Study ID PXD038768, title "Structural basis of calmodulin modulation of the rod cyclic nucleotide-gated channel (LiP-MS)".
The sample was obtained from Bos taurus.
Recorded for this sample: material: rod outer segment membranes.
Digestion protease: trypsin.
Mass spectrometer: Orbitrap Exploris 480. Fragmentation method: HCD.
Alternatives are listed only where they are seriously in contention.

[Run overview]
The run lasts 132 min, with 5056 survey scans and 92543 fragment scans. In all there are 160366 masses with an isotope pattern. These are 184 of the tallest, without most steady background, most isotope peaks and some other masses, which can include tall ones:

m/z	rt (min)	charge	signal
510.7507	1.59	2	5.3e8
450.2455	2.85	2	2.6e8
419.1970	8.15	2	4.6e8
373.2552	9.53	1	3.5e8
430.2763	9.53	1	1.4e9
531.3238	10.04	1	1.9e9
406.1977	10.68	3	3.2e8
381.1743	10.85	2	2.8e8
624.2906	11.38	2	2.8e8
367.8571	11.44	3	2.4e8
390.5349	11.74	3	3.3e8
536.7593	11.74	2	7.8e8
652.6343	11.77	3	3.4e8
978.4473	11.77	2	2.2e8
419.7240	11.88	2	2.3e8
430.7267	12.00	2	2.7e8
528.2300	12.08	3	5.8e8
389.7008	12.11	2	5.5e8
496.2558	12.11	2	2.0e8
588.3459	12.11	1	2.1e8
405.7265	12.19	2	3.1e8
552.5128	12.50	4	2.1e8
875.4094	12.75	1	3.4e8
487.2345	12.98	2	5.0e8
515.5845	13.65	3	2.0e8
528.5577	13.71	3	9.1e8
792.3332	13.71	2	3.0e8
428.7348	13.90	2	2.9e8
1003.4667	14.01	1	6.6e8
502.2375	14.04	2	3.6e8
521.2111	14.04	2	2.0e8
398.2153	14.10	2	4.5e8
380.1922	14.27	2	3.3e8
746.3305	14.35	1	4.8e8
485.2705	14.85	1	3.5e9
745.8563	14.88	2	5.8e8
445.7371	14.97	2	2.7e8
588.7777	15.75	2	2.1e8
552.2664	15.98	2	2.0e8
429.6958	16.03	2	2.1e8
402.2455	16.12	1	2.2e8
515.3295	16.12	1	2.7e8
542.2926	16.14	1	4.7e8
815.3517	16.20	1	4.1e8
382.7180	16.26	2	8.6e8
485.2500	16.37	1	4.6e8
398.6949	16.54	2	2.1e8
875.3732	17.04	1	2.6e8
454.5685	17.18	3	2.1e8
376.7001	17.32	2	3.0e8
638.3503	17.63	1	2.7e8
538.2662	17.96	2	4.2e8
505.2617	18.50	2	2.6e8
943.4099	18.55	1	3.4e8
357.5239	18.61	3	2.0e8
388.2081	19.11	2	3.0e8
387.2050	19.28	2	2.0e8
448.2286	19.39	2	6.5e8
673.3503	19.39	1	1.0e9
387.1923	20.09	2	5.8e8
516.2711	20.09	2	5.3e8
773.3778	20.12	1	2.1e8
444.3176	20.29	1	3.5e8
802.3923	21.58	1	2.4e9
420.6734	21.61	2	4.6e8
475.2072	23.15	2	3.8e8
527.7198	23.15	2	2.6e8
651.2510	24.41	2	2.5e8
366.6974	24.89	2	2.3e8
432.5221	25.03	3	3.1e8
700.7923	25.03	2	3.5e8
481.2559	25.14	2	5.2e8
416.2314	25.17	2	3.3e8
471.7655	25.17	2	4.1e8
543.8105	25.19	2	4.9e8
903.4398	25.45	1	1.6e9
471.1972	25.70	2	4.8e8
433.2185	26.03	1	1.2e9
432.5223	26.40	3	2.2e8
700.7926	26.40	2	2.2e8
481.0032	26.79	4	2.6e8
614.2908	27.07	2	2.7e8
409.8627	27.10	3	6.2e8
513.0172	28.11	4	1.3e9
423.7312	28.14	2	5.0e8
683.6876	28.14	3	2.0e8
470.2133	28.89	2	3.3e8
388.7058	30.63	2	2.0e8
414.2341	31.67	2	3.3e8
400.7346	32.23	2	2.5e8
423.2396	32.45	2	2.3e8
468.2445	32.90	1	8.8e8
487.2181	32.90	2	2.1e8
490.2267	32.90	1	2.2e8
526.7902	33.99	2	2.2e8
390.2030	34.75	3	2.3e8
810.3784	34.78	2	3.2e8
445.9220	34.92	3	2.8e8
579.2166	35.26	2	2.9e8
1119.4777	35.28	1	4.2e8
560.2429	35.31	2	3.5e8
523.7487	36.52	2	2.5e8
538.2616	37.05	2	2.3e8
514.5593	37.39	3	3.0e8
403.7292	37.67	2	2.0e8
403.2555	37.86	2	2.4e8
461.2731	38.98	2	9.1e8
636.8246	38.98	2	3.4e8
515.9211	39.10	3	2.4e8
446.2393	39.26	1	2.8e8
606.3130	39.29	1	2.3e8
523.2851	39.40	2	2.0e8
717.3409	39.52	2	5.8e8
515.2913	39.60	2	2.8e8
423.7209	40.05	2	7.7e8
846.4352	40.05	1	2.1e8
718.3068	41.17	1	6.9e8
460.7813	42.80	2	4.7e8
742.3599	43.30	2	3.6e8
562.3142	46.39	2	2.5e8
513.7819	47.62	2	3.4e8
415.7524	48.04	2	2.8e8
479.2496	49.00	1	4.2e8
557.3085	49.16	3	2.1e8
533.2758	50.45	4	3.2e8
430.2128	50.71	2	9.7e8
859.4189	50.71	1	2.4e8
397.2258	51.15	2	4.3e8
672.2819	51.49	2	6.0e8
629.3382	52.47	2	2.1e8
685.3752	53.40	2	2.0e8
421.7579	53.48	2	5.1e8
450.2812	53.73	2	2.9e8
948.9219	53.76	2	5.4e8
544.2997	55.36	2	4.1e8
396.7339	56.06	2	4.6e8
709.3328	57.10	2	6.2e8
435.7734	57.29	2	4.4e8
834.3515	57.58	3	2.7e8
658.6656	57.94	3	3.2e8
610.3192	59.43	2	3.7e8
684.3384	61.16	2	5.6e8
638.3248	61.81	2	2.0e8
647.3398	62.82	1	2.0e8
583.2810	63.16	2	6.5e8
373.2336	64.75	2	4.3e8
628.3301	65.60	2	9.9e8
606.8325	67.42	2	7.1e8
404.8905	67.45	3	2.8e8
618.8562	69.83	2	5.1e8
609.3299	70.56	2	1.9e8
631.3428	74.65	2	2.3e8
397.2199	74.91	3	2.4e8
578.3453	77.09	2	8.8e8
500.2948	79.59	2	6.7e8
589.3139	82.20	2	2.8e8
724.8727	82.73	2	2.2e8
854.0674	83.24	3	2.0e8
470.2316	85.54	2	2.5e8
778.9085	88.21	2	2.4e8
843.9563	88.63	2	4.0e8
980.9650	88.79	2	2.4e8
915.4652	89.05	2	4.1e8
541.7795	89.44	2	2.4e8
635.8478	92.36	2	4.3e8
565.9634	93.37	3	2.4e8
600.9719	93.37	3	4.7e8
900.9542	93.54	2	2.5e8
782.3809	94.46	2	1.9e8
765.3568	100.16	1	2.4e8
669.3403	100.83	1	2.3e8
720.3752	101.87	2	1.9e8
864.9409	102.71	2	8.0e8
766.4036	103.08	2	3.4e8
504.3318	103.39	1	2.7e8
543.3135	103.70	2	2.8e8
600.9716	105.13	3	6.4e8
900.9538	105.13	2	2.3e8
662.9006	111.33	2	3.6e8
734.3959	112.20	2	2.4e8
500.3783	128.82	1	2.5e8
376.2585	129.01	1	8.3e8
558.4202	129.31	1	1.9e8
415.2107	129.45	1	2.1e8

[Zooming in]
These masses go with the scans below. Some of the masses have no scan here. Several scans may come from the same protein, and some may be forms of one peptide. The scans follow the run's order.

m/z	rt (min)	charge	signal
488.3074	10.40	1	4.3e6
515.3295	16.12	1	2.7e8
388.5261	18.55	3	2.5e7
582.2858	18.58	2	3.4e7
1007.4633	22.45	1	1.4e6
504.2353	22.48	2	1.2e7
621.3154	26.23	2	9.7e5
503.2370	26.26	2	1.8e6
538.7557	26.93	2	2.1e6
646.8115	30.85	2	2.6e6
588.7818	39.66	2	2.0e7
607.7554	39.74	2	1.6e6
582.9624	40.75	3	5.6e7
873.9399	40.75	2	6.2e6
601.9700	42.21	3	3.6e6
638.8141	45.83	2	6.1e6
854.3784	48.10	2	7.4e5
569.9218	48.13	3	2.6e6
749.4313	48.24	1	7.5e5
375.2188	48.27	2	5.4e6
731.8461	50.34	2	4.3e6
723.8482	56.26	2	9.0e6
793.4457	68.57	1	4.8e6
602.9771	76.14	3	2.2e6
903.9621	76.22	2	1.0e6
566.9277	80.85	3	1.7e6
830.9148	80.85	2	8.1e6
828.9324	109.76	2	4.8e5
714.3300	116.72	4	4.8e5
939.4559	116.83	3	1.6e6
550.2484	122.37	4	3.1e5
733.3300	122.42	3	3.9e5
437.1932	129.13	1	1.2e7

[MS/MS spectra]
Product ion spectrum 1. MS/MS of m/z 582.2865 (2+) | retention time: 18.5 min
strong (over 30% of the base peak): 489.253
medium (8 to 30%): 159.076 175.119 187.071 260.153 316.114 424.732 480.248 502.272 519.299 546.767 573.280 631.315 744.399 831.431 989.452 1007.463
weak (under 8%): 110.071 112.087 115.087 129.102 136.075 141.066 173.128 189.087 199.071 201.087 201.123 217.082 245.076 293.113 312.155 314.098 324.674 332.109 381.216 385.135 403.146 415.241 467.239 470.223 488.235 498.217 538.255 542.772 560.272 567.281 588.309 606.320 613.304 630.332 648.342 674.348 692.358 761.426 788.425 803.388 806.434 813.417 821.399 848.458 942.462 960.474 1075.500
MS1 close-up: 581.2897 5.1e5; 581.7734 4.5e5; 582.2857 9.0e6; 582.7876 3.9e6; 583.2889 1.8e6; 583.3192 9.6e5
Candidates:
1. ADESLESTRR 0.99
From: Synaptosomal-associated protein 25 (SNAP25, Q17QQ3)
Fragment ions: 175.12 = y1 | 519.30 = y4 | 648.34 = y5 | 324.67 = y5++ | 761.43 = y6 | 381.22 = y6++ | 848.46 = y7 | 424.73 = y7++ | 489.25 = y8++ | 546.77 = y9++ | 187.07 = b2 | 316.11 = b3 | 403.15 = b4 | 989.45 = b9 | 415.24 = y3-NH3 | 502.27 = y4-NH3 | 630.33 = y5-H2O | 631.32 = y5-NH3 | 744.40 = y6-NH3 | 831.43 = y7-NH3 | 960.47 = y8-NH3 | 480.25 = y8-H2O++ | 1075.50 = y9-NH3 | 538.26 = y9-NH3++ | 385.14 = b4-H2O | 498.22 = b5-H2O | 159.08 = a2 | 573.28 = precursor-H2O++ | 173.13 = internal SL-CO | 189.09 = internal ST | 199.07 = internal ES-H2O | 201.12 = internal SL | 217.08 = internal ES | 245.08 = internal DE | 314.10 = internal DES-H2O | 332.11 = internal DES | 112.09 = imm. R-NH3

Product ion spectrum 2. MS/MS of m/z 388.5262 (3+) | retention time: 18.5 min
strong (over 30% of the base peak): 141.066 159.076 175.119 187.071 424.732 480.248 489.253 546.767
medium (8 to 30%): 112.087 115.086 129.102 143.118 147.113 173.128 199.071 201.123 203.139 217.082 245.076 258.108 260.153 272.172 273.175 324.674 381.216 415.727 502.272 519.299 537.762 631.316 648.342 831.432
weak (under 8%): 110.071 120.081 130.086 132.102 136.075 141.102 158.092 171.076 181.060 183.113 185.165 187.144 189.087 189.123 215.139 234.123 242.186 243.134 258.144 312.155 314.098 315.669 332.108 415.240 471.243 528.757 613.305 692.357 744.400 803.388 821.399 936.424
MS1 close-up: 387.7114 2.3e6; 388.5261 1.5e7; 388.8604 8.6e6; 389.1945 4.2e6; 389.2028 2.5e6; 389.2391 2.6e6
Same neutral mass as scan 1, at another charge and at about the same time. Shared peaks include scan 1's y1, y4, y5, y5++, y6++, y7++, y8++ and y9++.
Candidates:
1. ADESLESTRR 0.99
From: Synaptosomal-associated protein 25 (SNAP25, Q17QQ3)
Fragment ions: 175.12 = y1 | 519.30 = y4 | 260.15 = y4++ | 648.34 = y5 | 324.67 = y5++ | 381.22 = y6++ | 424.73 = y7++ | 489.25 = y8++ | 546.77 = y9++ | 187.07 = b2 | 158.09 = y1-NH3 | 415.24 = y3-NH3 | 502.27 = y4-NH3 | 631.32 = y5-NH3 | 315.67 = y5-H2O++ | 744.40 = y6-NH3 | 831.43 = y7-NH3 | 415.73 = y7-H2O++ | 480.25 = y8-H2O++ | 537.76 = y9-H2O++ | 159.08 = a2 | 171.08 = internal ST-H2O | 173.13 = internal SL-CO | 183.11 = internal SL-H2O | 189.09 = internal ST | 199.07 = internal ES-H2O | 201.12 = internal SL | 215.14 = internal LE-CO | 217.08 = internal ES | 243.13 = internal LE | 245.08 = internal DE | 314.10 = internal DES-H2O | 332.11 = internal DES | 112.09 = imm. R-NH3

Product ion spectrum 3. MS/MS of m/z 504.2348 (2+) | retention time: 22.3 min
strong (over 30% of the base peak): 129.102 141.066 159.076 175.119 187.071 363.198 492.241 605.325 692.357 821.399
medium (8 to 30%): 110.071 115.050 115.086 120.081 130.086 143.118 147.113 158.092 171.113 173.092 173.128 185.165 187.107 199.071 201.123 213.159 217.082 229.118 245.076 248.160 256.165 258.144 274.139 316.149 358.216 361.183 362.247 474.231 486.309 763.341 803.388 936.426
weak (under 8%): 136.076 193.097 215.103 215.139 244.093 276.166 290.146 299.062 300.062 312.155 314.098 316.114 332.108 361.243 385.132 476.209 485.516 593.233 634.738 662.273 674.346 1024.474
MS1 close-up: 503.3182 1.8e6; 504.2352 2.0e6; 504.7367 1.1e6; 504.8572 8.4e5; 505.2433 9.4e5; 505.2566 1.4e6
Compared with scan 2, this peptide measures about 156.10 Da lighter. Recurring here: that scan's b2 and y1. Moved by the same mass: scan 2's y4 to 363.20 (y3 here), y5 to 492.24 (y4 here).
Candidates:
1. ADESLESTR 0.99
From: Synaptosomal-associated protein 25 (SNAP25, Q17QQ3)
Fragment ions: 175.12 = y1 | 276.17 = y2 | 363.20 = y3 | 492.24 = y4 | 605.33 = y5 | 692.36 = y6 | 821.40 = y7 | 936.43 = y8 | 187.07 = b2 | 316.11 = b3 | 158.09 = y1-NH3 | 474.23 = y4-H2O | 674.35 = y6-H2O | 803.39 = y7-H2O | 385.13 = b4-H2O | 159.08 = a2 | 173.13 = internal SL-CO | 199.07 = internal ES-H2O | 201.12 = internal SL | 217.08 = internal ES | 245.08 = internal DE | 314.10 = internal DES-H2O | 332.11 = internal DES

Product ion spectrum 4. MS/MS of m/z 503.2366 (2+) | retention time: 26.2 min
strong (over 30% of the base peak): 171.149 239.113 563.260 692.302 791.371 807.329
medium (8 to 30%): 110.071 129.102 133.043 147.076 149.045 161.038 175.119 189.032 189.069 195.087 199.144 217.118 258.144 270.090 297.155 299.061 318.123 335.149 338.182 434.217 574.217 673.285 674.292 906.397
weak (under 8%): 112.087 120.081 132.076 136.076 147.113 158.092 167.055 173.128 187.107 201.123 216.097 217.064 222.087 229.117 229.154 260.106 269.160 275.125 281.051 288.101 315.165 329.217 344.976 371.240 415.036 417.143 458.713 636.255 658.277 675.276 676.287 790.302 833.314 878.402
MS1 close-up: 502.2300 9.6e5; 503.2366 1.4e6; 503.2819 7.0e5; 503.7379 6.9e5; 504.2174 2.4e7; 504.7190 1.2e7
Candidates:
1. VVDEREQM 0.90
2. VVDEERQM 0.05
From: Synaptosomal-associated protein 25 (SNAP25, Q17QQ3)
Fragment ions for the leading candidate: 563.26 = y4 | 692.30 = y5 | 807.33 = y6 | 906.40 = y7 | 199.14 = b2 | 260.11 = y2-H2O | 674.29 = y5-H2O | 675.28 = y5-NH3 | 790.30 = y6-NH3 | 171.15 = a2 | 112.09 = imm. R-NH3

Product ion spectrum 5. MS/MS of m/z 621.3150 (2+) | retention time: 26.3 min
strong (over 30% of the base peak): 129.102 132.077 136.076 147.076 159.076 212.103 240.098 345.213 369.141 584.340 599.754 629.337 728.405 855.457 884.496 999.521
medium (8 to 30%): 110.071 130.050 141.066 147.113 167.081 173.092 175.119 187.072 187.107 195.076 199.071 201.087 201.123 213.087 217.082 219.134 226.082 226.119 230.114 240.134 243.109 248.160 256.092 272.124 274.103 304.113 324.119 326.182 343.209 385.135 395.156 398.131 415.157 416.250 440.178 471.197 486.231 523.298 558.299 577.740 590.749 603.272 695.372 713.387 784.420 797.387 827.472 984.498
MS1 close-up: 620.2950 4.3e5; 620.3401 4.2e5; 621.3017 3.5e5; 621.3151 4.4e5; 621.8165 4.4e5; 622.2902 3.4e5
Candidates:
1. NQDGVVASQPAR 0.99
From: Synaptosomal-associated protein 25 (SNAP25, Q17QQ3)
Fragment ions: 175.12 = y1 | 343.21 = y3 | 558.30 = y5 | 629.34 = y6 | 728.41 = y7 | 827.47 = y8 | 884.50 = y9 | 999.52 = y10 | 243.11 = b2 | 415.16 = b4 | 326.18 = y3-NH3 | 226.08 = b2-NH3 | 398.13 = b4-NH3 | 272.12 = internal DGV

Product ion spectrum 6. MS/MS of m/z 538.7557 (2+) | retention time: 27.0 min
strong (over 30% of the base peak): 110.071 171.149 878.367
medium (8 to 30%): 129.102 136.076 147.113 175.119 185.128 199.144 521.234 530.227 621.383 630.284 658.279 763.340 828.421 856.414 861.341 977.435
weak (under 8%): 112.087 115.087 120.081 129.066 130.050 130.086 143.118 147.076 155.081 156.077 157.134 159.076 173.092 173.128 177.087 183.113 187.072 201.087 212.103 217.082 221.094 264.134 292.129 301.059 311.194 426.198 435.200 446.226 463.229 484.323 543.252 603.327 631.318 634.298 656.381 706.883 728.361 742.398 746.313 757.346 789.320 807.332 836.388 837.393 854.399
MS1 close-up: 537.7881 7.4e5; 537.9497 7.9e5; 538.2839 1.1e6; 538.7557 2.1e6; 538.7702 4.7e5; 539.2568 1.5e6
Compared with scan 4, this peptide measures about 71.04 Da heavier. Recurring here: that scan's b2. Shifted by that mass: that scan's y4 to 634.30 (y5 here), y5 to 763.34 (y6 here), y6 to 878.37 (y7 here), y7 to 977.44 (y8 here).
Candidates:
1. VVDEREQMA 0.99
From: Synaptosomal-associated protein 25 (SNAP25, Q17QQ3)
Fragment ions: 221.09 = y2 | 634.30 = y5 | 763.34 = y6 | 878.37 = y7 | 977.44 = y8 | 199.14 = b2 | 728.36 = b6 | 856.41 = b7 | 746.31 = y6-NH3 | 861.34 = y7-NH3 | 171.15 = a2 | 828.42 = a7 | 543.25 = internal EREQ | 112.09 = imm. R-NH3

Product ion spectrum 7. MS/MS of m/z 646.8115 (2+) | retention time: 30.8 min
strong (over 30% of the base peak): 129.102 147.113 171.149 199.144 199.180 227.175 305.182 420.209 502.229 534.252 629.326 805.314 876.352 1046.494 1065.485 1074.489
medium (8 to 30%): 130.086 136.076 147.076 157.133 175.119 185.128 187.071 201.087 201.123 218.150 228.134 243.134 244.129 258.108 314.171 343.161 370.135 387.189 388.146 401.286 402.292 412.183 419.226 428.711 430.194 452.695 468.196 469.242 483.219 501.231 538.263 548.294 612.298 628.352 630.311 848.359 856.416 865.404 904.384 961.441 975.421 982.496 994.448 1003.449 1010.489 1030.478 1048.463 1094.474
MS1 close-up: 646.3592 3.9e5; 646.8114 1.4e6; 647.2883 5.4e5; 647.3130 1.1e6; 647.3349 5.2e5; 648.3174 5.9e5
Relative to scan 6, the neutral mass is about 216.11 Da heavier. Recurring here: scan 6's b2 and b7. Moved by the same mass: scan 6's y7 to 1094.47 (y9 here).
Candidates:
1. VVDEREQM[Oxidation]AIS 0.99
From: Synaptosomal-associated protein 25 (SNAP25, Q17QQ3)
Fragment ions: 1094.47 = y9 | 199.14 = b2 | 314.17 = b3 | 856.42 = b7 | 428.71 = b7++ | 1003.45 = b8 | 502.23 = b8++ | 1074.49 = b9 | 201.12 = y2-H2O | 630.31 = y6-CH4SO | 961.44 = y8-H2O | 1030.48 = y9-CH4SO | 1010.49 = b9-CH4SO | 171.15 = a2 | 1046.49 = a9

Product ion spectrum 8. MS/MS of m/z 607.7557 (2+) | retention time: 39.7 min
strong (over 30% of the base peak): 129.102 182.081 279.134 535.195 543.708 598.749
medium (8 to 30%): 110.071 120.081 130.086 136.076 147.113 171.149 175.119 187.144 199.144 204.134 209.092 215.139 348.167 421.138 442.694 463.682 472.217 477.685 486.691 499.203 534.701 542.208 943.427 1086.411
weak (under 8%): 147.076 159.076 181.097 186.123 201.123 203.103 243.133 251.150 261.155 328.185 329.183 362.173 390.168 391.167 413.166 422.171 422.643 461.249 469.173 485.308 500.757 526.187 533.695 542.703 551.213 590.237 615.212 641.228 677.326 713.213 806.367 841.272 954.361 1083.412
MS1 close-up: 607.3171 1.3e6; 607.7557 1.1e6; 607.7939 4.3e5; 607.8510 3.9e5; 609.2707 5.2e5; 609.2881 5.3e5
Candidates:
1. IEEGMDQINK plus a calcium ion in place of two protons (+37.947 Da), site not determined 0.90
From: Synaptosomal-associated protein 25 (SNAP25, Q17QQ3)
Fragment ions: 147.11 = y1 | 261.16 = y2 | 422.17 = y7++ | 486.69 = y8++ | 551.21 = y9++ | 243.13 = b2 | 713.21 = b6 | 841.27 = b7 | 954.36 = b8 | 129.10 = y1-H2O | 130.09 = y1-NH3 | 413.17 = y7-H2O++ | 477.69 = y8-H2O++ | 1083.41 = y9-H2O | 542.21 = y9-H2O++ | 542.70 = y9-NH3++ | 215.14 = a2 | 598.75 = precursor-H2O++

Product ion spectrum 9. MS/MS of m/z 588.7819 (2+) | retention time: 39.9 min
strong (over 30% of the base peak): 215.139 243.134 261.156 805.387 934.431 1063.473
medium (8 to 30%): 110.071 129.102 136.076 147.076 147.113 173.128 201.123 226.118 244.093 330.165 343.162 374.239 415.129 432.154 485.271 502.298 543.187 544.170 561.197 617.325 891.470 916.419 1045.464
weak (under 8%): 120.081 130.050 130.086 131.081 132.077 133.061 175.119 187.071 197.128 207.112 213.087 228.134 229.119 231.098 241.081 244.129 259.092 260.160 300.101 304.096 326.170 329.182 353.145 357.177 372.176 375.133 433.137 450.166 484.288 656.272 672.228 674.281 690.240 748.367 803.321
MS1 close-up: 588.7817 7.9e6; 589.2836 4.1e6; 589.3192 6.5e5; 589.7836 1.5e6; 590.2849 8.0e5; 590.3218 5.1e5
Relative to scan 8, the neutral mass is about 37.95 Da lighter. Recurring here: scan 8's b2, y1 and y2. Shifted by that mass: that scan's b7 to 803.32.
Candidates:
1. IEEGMDQINK 0.99
From: Synaptosomal-associated protein 25 (SNAP25, Q17QQ3)
Fragment ions: 147.11 = y1 | 261.16 = y2 | 374.24 = y3 | 502.30 = y4 | 617.33 = y5 | 748.37 = y6 | 805.39 = y7 | 934.43 = y8 | 1063.47 = y9 | 243.13 = b2 | 372.18 = b3 | 803.32 = b7 | 129.10 = y1-H2O | 130.09 = y1-NH3 | 244.13 = y2-NH3 | 484.29 = y4-H2O | 485.27 = y4-NH3 | 1045.46 = y9-H2O | 215.14 = a2 | 187.07 = internal EG | 228.13 = internal IN | 231.10 = internal EE-CO | 241.08 = internal EE-H2O | 244.09 = internal DQ | 259.09 = internal EE | 304.10 = internal GMD | 357.18 = internal DQI | 375.13 = internal MDQ | 432.15 = internal GMDQ | 433.14 = internal EGMD

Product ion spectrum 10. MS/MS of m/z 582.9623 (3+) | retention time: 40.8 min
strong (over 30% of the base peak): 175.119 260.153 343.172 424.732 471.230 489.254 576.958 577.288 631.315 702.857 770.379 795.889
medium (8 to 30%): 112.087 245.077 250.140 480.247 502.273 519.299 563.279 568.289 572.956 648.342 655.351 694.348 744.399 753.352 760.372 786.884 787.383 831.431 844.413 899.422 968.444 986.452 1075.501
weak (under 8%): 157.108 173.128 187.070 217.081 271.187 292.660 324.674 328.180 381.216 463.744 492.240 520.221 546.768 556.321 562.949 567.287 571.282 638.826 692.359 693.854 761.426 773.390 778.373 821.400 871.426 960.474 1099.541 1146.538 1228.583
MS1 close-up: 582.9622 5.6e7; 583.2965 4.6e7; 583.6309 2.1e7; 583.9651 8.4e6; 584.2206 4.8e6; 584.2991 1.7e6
Relative to scan 1, this peptide measures about 583.31 Da heavier. Recurring here: that scan's y4, y5, y5++, y6, y6++, y7++, y8++ and y9++. Shifted by that mass: that scan's b2 to 770.38 (b7 here), b3 to 899.42 (b8 here), b4 to 986.45 (b9 here).
Candidates:
1. RADQLADESLESTRR 0.99
From: Synaptosomal-associated protein 25 (SNAP25, Q17QQ3)
Fragment ions: 175.12 = y1 | 519.30 = y4 | 260.15 = y4++ | 648.34 = y5 | 324.67 = y5++ | 761.43 = y6 | 381.22 = y6++ | 424.73 = y7++ | 489.25 = y8++ | 546.77 = y9++ | 638.83 = y11++ | 702.86 = y12++ | 760.37 = y13++ | 795.89 = y14++ | 343.17 = b3 | 471.23 = b4 | 292.66 = b5++ | 655.35 = b6 | 328.18 = b6++ | 770.38 = b7 | 899.42 = b8 | 986.45 = b9 | 1099.54 = b10 | 1228.58 = b11 | 786.88 = b14++ | 157.11 = y1-H2O | 502.27 = y4-NH3 | 631.32 = y5-NH3 | 744.40 = y6-NH3 | 831.43 = y7-NH3 | 960.47 = y8-NH3 | 480.25 = y8-H2O++ | 1075.50 = y9-NH3 | 1146.54 = y10-NH3 | 693.85 = y12-H2O++ | 694.35 = y12-NH3++ | 787.38 = y14-NH3++ | 567.29 = b5-NH3 | 753.35 = b7-NH3 | 968.44 = b9-H2O | 778.37 = b14-NH3++ | 871.43 = a8 | 576.96 = precursor-H2O+++ | 577.29 = precursor-NH3+++ | 187.07 = internal AD | 217.08 = internal ES | 245.08 = internal DE | 112.09 = imm. R-NH3

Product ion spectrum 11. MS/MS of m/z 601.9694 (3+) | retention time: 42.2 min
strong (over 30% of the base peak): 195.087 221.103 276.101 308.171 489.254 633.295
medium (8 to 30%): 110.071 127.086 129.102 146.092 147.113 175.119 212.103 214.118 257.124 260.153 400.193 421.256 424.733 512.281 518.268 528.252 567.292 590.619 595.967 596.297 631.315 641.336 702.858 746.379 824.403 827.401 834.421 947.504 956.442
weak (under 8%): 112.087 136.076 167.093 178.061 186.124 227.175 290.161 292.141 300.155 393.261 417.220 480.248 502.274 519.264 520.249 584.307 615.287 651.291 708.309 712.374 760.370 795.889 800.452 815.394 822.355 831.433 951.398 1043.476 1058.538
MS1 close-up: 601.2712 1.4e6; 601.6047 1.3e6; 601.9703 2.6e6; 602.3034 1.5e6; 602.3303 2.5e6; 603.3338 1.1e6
Against scan 10, the neutral mass is about 57.02 Da heavier. The peaks in common include that scan's y1, y4++, y7++, y8++, y12++, y13++ and y14++. Moved by the same mass: scan 10's b3 to 400.19, b4 to 528.25, b6 to 712.37, b7 to 827.40, b8 to 956.44.
Candidates:
1. [Carbamidomethyl]-RADQLADESLESTRR 0.60
From: Synaptosomal-associated protein 25 (SNAP25, Q17QQ3), if the peptide is right
Fragment ions: 175.12 = y1 | 260.15 = y4++ | 424.73 = y7++ | 489.25 = y8++ | 702.86 = y12++ | 760.37 = y13++ | 795.89 = y14++ | 400.19 = b3 | 528.25 = b4 | 641.34 = b5 | 712.37 = b6 | 827.40 = b7 | 956.44 = b8 | 1043.48 = b9 | 815.39 = b14++ | 502.27 = y4-NH3 | 631.32 = y5-NH3 | 831.43 = y7-NH3 | 480.25 = y8-H2O++ | 595.97 = precursor-H2O+++ | 596.30 = precursor-NH3+++ | 300.16 = internal LAD | 112.09 = imm. R-NH3

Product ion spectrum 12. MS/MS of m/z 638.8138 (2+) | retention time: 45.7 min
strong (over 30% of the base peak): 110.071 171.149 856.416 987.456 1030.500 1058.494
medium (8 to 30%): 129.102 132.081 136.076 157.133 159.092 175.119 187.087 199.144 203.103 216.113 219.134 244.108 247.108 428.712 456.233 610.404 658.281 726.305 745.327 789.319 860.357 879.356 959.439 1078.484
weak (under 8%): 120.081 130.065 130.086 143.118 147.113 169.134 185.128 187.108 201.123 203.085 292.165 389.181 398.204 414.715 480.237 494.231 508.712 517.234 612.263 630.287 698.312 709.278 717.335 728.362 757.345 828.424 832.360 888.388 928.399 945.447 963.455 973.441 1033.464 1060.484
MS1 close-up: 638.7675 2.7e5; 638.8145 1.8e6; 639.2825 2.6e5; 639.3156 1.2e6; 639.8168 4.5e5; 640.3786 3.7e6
Compared with scan 7, the neutral mass is about 16.00 Da lighter. Recurring here: that scan's b2, b7 and b7++. Shifted by that mass, divided by the ion's charge: that scan's b8 to 987.46, b8++ to 494.23, b9 to 1058.49, y9 to 1078.48.
Candidates:
1. VVDEREQMAIS 0.99
From: Synaptosomal-associated protein 25 (SNAP25, Q17QQ3)
Fragment ions: 219.13 = y2 | 963.46 = y8 | 1078.48 = y9 | 199.14 = b2 | 728.36 = b6 | 856.42 = b7 | 428.71 = b7++ | 987.46 = b8 | 494.23 = b8++ | 1058.49 = b9 | 201.12 = y2-H2O | 945.45 = y8-H2O | 171.15 = a2 | 828.42 = a7 | 1030.50 = a9

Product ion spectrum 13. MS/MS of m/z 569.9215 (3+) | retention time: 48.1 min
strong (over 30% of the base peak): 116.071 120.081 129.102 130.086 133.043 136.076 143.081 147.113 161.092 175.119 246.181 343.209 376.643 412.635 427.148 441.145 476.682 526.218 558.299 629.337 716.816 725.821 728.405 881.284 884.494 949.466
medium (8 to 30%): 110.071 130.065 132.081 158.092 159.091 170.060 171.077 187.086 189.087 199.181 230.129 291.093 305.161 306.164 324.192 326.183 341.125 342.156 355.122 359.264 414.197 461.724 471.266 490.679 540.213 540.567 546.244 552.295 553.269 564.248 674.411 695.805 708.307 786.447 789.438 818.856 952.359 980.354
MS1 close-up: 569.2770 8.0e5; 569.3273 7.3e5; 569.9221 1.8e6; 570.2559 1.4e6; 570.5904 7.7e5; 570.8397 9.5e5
Compared with scan 5, this peptide measures about 466.13 Da heavier. The peaks in common include that scan's y1, y3, y5, y6, y7 and y9. Moved by the same mass: scan 5's b4 to 881.28 (b8 here).
Candidates:
1. AWGNNQDGVVASQPAR with a calcium ion in place of two protons (+37.947 Da) (unlocalised) 0.90
From: Synaptosomal-associated protein 25 (SNAP25, Q17QQ3)
Fragment ions: 175.12 = y1 | 343.21 = y3 | 471.27 = y4 | 558.30 = y5 | 629.34 = y6 | 728.41 = y7 | 884.49 = y9 | 725.82 = y14++ | 818.86 = y15++ | 546.24 = y15+++ | 881.28 = b8 | 980.35 = b9 | 158.09 = y1-NH3 | 326.18 = y3-NH3 | 306.16 = y6-H2O++ | 716.82 = y14-H2O++ | 230.13 = a2 | 952.36 = a9 | 564.25 = precursor-NH3+++ | 159.09 = imm. W

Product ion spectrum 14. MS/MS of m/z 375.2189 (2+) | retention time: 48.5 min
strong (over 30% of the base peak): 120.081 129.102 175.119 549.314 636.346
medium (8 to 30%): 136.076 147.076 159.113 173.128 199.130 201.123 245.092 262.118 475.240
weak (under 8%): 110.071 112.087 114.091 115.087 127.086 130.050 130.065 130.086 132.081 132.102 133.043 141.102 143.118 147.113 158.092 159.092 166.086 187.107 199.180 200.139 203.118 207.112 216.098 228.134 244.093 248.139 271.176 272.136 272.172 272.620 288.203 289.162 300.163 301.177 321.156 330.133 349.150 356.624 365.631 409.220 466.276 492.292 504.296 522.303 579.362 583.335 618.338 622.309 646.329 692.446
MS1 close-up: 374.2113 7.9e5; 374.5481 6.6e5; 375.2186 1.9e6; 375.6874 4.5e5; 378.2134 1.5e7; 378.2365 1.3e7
Candidates:
1. ISGGFIR 0.98
From: Synaptosomal-associated protein 25 (SNAP25, Q17QQ3)
Fragment ions: 175.12 = y1 | 288.20 = y2 | 492.29 = y4 | 549.31 = y5 | 636.35 = y6 | 201.12 = b2 | 158.09 = y1-NH3 | 271.18 = y2-NH3 | 618.34 = y6-H2O | 173.13 = a2 | 262.12 = internal GGF | 349.15 = internal SGGF | 112.09 = imm. R-NH3 | 120.08 = imm. F

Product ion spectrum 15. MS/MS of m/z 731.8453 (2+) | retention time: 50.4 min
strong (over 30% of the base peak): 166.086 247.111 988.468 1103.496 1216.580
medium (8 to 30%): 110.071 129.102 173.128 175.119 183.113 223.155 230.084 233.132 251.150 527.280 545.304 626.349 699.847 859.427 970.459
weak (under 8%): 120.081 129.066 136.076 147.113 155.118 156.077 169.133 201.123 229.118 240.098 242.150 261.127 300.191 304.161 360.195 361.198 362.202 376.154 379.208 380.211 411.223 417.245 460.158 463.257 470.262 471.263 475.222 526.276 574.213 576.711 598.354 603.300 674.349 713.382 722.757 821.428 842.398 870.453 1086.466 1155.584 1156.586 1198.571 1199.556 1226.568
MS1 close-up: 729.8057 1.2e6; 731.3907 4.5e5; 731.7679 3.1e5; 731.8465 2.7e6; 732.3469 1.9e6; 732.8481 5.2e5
Candidates:
1. VM[Oxidation]LDEQGEQLER 0.99
From: Synaptosomal-associated protein 25 (SNAP25, Q17QQ3)
Fragment ions: 175.12 = y1 | 304.16 = y2 | 417.25 = y3 | 545.30 = y4 | 674.35 = y5 | 859.43 = y7 | 988.47 = y8 | 1103.50 = y9 | 1216.58 = y10 | 247.11 = b2 | 360.20 = b3 | 475.22 = b4 | 842.40 = y7-NH3 | 970.46 = y8-H2O | 1086.47 = y9-NH3 | 1198.57 = y10-H2O | 1199.56 = y10-NH3 | 183.11 = b2-CH4SO | 411.22 = b4-CH4SO | 699.85 = precursor-CH4SO++ | 201.12 = internal LD-CO | 229.12 = internal LD | 233.13 = internal M[Oxidation]L-CO | 242.15 = internal QL | 261.13 = internal M[Oxidation]L | 376.15 = internal M[Oxidation]LD

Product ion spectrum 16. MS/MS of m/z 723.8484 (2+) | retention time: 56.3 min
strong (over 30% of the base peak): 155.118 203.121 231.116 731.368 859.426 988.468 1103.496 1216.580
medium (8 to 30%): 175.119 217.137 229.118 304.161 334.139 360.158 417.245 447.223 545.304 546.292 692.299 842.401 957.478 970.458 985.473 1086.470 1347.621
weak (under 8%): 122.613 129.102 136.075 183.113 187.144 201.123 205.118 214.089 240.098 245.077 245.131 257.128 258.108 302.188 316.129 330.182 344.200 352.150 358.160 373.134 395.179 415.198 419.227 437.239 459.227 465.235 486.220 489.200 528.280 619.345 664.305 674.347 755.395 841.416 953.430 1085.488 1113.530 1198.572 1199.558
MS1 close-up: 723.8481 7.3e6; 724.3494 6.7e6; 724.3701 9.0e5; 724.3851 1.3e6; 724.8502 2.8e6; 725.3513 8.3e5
Compared with scan 15, the neutral mass is about 15.99 Da lighter. The peaks in common include that scan's y2, y3, y4, y5, y7, y8, y9 and y10. Moved by the same mass: scan 15's b2 to 231.12, b3 to 344.20, b4 to 459.23.
Candidates:
1. VMLDEQGEQLER 0.99
From: Synaptosomal-associated protein 25 (SNAP25, Q17QQ3)
Fragment ions: 175.12 = y1 | 304.16 = y2 | 417.25 = y3 | 545.30 = y4 | 674.35 = y5 | 731.37 = y6 | 859.43 = y7 | 988.47 = y8 | 1103.50 = y9 | 1216.58 = y10 | 1347.62 = y11 | 231.12 = b2 | 344.20 = b3 | 459.23 = b4 | 528.28 = y4-NH3 | 841.42 = y7-H2O | 842.40 = y7-NH3 | 970.46 = y8-H2O | 486.22 = y8-NH3++ | 1085.49 = y9-H2O | 1086.47 = y9-NH3 | 1198.57 = y10-H2O | 1199.56 = y10-NH3 | 203.12 = a2 | 201.12 = internal LD-CO | 217.14 = internal ML-CO | 229.12 = internal LD | 240.10 = internal EQ-H2O | 245.08 = internal DE | 245.13 = internal ML | 258.11 = internal EQ | 358.16 = internal LDE | 360.16 = internal MLD | 373.13 = internal DEQ | 489.20 = internal MLDE

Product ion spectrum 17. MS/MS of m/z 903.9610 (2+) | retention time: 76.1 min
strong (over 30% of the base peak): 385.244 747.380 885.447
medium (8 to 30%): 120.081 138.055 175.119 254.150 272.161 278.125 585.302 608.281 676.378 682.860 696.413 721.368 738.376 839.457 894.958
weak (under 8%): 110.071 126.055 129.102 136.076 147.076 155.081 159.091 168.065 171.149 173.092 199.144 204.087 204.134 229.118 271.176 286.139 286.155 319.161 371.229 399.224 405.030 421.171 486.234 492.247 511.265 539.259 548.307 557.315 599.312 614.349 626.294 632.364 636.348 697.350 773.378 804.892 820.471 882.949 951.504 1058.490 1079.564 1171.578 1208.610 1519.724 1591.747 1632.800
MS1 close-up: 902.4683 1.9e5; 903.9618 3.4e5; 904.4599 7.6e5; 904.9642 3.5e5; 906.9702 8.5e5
Candidates:
1. VVDEREQMAISGGFIR 0.99
From: Synaptosomal-associated protein 25 (SNAP25, Q17QQ3)
Fragment ions: 175.12 = y1 | 636.35 = y6 | 820.47 = y8 | 951.50 = y9 | 1079.56 = y10 | 1208.61 = y11 | 682.86 = y12++ | 747.38 = y13++ | 804.89 = y14++ | 199.14 = b2 | 599.31 = b5 | 1058.49 = b9 | 1171.58 = b10 | 1519.72 = b14 | 1632.80 = b15 | 271.18 = y2-NH3 | 738.38 = y13-H2O++ | 1591.75 = y14-NH3 | 171.15 = a2 | 894.96 = precursor-H2O++ | 254.15 = internal AIS-H2O | 272.16 = internal AIS | 120.08 = imm. F

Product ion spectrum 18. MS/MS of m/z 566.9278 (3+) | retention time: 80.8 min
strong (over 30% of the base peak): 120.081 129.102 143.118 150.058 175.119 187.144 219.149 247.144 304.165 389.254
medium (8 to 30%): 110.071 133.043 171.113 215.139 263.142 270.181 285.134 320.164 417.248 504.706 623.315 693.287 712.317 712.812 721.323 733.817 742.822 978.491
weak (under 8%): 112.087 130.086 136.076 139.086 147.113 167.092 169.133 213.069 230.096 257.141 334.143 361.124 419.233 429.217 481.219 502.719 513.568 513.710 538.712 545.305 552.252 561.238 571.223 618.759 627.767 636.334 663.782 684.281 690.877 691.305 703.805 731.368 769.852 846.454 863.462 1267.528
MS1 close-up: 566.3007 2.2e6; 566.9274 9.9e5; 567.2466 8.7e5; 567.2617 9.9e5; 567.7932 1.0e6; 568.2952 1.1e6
Against scan 16, the neutral mass is about 252.08 Da heavier. Shared peaks include scan 16's y1, y2, y3, y4 and y6.
Candidates:
1. TLVMLDEQGEQLER, carrying a calcium ion in place of two protons (+37.947 Da) at an undetermined site 0.90
From: Synaptosomal-associated protein 25 (SNAP25, Q17QQ3)
Fragment ions: 175.12 = y1 | 304.17 = y2 | 417.25 = y3 | 545.31 = y4 | 731.37 = y6 | 513.71 = y8++ | 571.22 = y9++ | 627.77 = y10++ | 693.29 = y11++ | 742.82 = y12++ | 215.14 = b2 | 504.71 = y8-H2O++ | 618.76 = y10-H2O++ | 684.28 = y11-H2O++ | 733.82 = y12-H2O++ | 187.14 = a2 | 112.09 = imm. R-NH3

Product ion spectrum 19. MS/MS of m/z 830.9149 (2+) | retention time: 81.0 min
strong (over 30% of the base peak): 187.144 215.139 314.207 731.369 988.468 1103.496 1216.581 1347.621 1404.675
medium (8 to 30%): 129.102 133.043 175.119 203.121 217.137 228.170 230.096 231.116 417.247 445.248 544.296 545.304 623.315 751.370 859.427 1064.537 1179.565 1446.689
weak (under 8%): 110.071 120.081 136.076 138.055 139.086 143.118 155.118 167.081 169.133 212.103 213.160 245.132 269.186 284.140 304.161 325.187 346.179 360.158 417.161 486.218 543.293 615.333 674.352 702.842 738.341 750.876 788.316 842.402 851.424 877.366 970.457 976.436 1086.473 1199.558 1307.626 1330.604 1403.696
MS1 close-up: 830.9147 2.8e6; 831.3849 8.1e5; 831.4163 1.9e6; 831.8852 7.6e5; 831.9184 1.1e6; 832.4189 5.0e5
Relative to scan 18, the neutral mass is about 37.95 Da lighter. The peaks in common include that scan's b2, y1, y2, y3, y4 and y6.
Candidates:
1. TLVMLDEQGEQLER 0.99
From: Synaptosomal-associated protein 25 (SNAP25, Q17QQ3)
Fragment ions: 175.12 = y1 | 304.16 = y2 | 417.25 = y3 | 545.30 = y4 | 674.35 = y5 | 731.37 = y6 | 859.43 = y7 | 988.47 = y8 | 1103.50 = y9 | 1216.58 = y10 | 1347.62 = y11 | 1446.69 = y12 | 215.14 = b2 | 314.21 = b3 | 445.25 = b4 | 842.40 = y7-NH3 | 1086.47 = y9-NH3 | 1199.56 = y10-NH3 | 1330.60 = y11-NH3 | 970.46 = b9-NH3 | 187.14 = a2 | 203.12 = internal VM-CO | 213.16 = internal LV | 217.14 = internal ML-CO | 231.12 = internal VM | 245.13 = internal ML | 360.16 = internal MLD | 486.22 = internal LDEQ
Likely co-fragmented peptide: C[Carbamidomethyl]PPGANNVLDYGLDR (2+), giving 623.32 = y5 | 738.34 = y6 | 851.42 = y7 | 1064.54 = y9 | 1403.70 = y13

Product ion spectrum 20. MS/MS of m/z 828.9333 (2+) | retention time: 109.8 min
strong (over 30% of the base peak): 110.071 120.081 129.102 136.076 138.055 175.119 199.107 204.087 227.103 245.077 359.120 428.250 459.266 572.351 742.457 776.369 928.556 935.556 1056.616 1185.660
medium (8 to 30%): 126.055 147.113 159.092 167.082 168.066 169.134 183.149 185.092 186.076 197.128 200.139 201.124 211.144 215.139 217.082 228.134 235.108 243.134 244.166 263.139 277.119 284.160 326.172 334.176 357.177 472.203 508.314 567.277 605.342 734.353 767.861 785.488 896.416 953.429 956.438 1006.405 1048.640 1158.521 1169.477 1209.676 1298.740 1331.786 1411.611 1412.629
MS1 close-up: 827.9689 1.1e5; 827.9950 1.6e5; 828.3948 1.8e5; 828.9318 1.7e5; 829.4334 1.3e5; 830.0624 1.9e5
Candidates:
1. DENLEQVSGIIGNLR 0.99
From: Synaptosomal-associated protein 25 (SNAP25, Q17QQ3)
Fragment ions: 175.12 = y1 | 459.27 = y4 | 572.35 = y5 | 742.46 = y7 | 928.56 = y9 | 1056.62 = y10 | 1185.66 = y11 | 1298.74 = y12 | 245.08 = b2 | 359.12 = b3 | 472.20 = b4 | 217.08 = a2 | 357.18 = internal ENL

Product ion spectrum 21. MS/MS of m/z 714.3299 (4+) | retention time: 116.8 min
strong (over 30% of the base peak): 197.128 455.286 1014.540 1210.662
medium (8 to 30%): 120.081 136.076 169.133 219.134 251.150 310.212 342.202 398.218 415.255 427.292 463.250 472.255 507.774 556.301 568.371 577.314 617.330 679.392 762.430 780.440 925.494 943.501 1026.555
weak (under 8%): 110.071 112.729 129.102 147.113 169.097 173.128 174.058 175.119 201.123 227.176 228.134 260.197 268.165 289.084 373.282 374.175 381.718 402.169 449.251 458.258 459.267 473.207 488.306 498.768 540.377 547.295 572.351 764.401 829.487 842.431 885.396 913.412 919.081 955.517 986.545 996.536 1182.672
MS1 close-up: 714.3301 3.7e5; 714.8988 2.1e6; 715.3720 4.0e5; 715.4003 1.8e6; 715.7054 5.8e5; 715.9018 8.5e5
Candidates:
1. VTNDARENEMDENLEQVSGIIGNLR with a calcium ion in place of two protons (+37.947 Da); the site is not settled 0.40
From: Synaptosomal-associated protein 25 (SNAP25, Q17QQ3), if the peptide is right
Fragment ions: 175.12 = y1 | 459.27 = y4 | 572.35 = y5 | 829.49 = y8 | 885.40 = y23+++ | 919.08 = y24+++ | 201.12 = b2 | 173.13 = a2

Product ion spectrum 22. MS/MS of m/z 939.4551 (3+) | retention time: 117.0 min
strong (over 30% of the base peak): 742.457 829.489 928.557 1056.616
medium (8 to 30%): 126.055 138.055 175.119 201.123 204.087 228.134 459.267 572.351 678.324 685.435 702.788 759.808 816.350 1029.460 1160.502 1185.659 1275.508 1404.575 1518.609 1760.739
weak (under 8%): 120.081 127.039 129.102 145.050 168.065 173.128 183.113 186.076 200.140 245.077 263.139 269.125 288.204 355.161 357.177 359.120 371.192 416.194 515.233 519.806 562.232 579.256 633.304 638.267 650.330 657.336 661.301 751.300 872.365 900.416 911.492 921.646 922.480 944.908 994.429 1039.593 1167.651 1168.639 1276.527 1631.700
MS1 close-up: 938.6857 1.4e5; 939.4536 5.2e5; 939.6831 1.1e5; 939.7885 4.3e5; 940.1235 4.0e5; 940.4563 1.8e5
Compared with scan 20, the neutral mass is about 1159.49 Da heavier. Recurring here: scan 20's y1, y4, y5, y7, y9, y10 and y11. Shifted by that mass: that scan's b2 to 1404.58 (b12 here), b3 to 1518.61 (b13 here), b4 to 1631.70 (b14 here).
Candidates:
1. VTNDARENEMDENLEQVSGIIGNLR 0.99
From: Synaptosomal-associated protein 25 (SNAP25, Q17QQ3)
Fragment ions: 175.12 = y1 | 288.20 = y2 | 459.27 = y4 | 572.35 = y5 | 685.44 = y6 | 742.46 = y7 | 829.49 = y8 | 928.56 = y9 | 1056.62 = y10 | 1185.66 = y11 | 201.12 = b2 | 657.34 = b6 | 900.42 = b8 | 1029.46 = b9 | 515.23 = b9++ | 1160.50 = b10 | 638.27 = b11++ | 1404.58 = b12 | 702.79 = b12++ | 1518.61 = b13 | 759.81 = b13++ | 1631.70 = b14 | 816.35 = b14++ | 1760.74 = b15 | 944.91 = b16++ | 994.43 = b17++ | 1039.59 = y10-NH3 | 519.81 = y10-H2O++ | 1167.65 = y11-H2O | 1168.64 = y11-NH3 | 183.11 = b2-H2O | 751.30 = b13-NH3++ | 872.37 = b15-NH3++ | 173.13 = a2 | 200.14 = internal NL-CO | 228.13 = internal NL | 245.08 = internal DE | 357.18 = internal ENL | 359.12 = internal DEN | 371.19 = internal LEQ

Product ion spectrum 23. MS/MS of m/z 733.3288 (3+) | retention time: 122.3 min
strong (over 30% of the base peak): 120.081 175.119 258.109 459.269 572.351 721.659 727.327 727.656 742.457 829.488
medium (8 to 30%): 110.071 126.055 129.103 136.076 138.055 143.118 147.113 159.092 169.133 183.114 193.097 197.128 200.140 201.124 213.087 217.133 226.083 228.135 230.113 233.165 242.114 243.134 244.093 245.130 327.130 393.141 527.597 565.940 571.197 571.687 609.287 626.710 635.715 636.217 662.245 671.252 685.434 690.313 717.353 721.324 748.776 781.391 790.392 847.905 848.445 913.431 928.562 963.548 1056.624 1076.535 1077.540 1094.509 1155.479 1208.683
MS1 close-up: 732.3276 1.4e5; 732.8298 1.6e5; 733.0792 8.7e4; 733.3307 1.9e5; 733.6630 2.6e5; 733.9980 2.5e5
Compared with scan 20, the neutral mass is about 541.11 Da heavier. Recurring here: scan 20's y1, y4, y5, y7, y9 and y10.
Candidates:
1. ENEMDENLEQVSGIIGNLR and a calcium ion in place of two protons (+37.947 Da), position not fixed by the fragments 0.90
From: Synaptosomal-associated protein 25 (SNAP25, Q17QQ3)
Fragment ions: 175.12 = y1 | 459.27 = y4 | 572.35 = y5 | 685.43 = y6 | 742.46 = y7 | 829.49 = y8 | 928.56 = y9 | 1056.62 = y10 | 790.39 = y14++ | 847.91 = y15++ | 913.43 = y16++ | 609.29 = y16+++ | 690.31 = y18+++ | 244.09 = b2 | 781.39 = y14-H2O++ | 226.08 = b2-H2O | 727.33 = precursor-H2O+++ | 727.66 = precursor-NH3+++

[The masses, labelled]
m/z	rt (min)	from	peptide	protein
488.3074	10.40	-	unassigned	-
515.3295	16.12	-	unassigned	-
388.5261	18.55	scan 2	ADESLESTRR	SNAP25
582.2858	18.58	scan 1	ADESLESTRR	SNAP25
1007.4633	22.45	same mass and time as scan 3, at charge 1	ADESLESTR	SNAP25
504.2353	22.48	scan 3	ADESLESTR	SNAP25
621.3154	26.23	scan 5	NQDGVVASQPAR	SNAP25
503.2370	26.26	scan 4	VVDEREQM	SNAP25
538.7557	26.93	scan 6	VVDEREQMA	SNAP25
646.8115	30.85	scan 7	VVDEREQM[Oxidation]AIS	SNAP25
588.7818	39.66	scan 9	IEEGMDQINK	SNAP25
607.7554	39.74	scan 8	IEEGMDQINK with a calcium ion in place of two protons (+37.947 Da); the site is not settled	SNAP25
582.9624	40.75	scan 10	RADQLADESLESTRR	SNAP25
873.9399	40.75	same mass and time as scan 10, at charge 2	RADQLADESLESTRR	SNAP25
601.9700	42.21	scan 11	[Carbamidomethyl]-RADQLADESLESTRR (uncertain)	SNAP25, if the peptide is right
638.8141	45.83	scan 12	VVDEREQMAIS	SNAP25
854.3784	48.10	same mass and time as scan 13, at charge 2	AWGNNQDGVVASQPAR, carrying a calcium ion in place of two protons (+37.947 Da) at an undetermined site	SNAP25
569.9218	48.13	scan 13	AWGNNQDGVVASQPAR with a calcium ion in place of two protons (+37.947 Da); the site is not settled	SNAP25
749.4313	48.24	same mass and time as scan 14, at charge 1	ISGGFIR	SNAP25
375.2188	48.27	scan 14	ISGGFIR	SNAP25
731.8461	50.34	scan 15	VM[Oxidation]LDEQGEQLER	SNAP25
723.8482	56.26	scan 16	VMLDEQGEQLER	SNAP25
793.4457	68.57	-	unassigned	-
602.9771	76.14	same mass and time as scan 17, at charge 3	VVDEREQMAISGGFIR	SNAP25
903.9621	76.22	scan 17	VVDEREQMAISGGFIR	SNAP25
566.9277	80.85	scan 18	TLVMLDEQGEQLER with a calcium ion in place of two protons (+37.947 Da); the site is not settled	SNAP25
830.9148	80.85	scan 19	TLVMLDEQGEQLER	SNAP25
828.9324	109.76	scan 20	DENLEQVSGIIGNLR	SNAP25
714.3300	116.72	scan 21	VTNDARENEMDENLEQVSGIIGNLR plus a calcium ion in place of two protons (+37.947 Da), site not determined (only a guess)	SNAP25, if the peptide is right
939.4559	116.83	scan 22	VTNDARENEMDENLEQVSGIIGNLR	SNAP25
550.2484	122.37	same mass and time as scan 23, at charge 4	ENEMDENLEQVSGIIGNLR + a calcium ion in place of two protons (+37.947 Da) (site open)	SNAP25
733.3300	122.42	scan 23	ENEMDENLEQVSGIIGNLR and a calcium ion in place of two protons (+37.947 Da), position not fixed by the fragments	SNAP25
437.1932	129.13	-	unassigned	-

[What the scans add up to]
- Scans 1, 2, 3, 4, 5, 6, 7, 8, 9, 10, 12, 13, 14, 15, 16, 17, 18, 19, 20, 22 and 23: 16 peptides of Synaptosomal-associated protein 25 (SNAP25, Q17QQ3). These scans cover residues 17-31, 46-69, 104-135 and 137-161 of its 206 residues. Scans 11 and 21 may belong here too.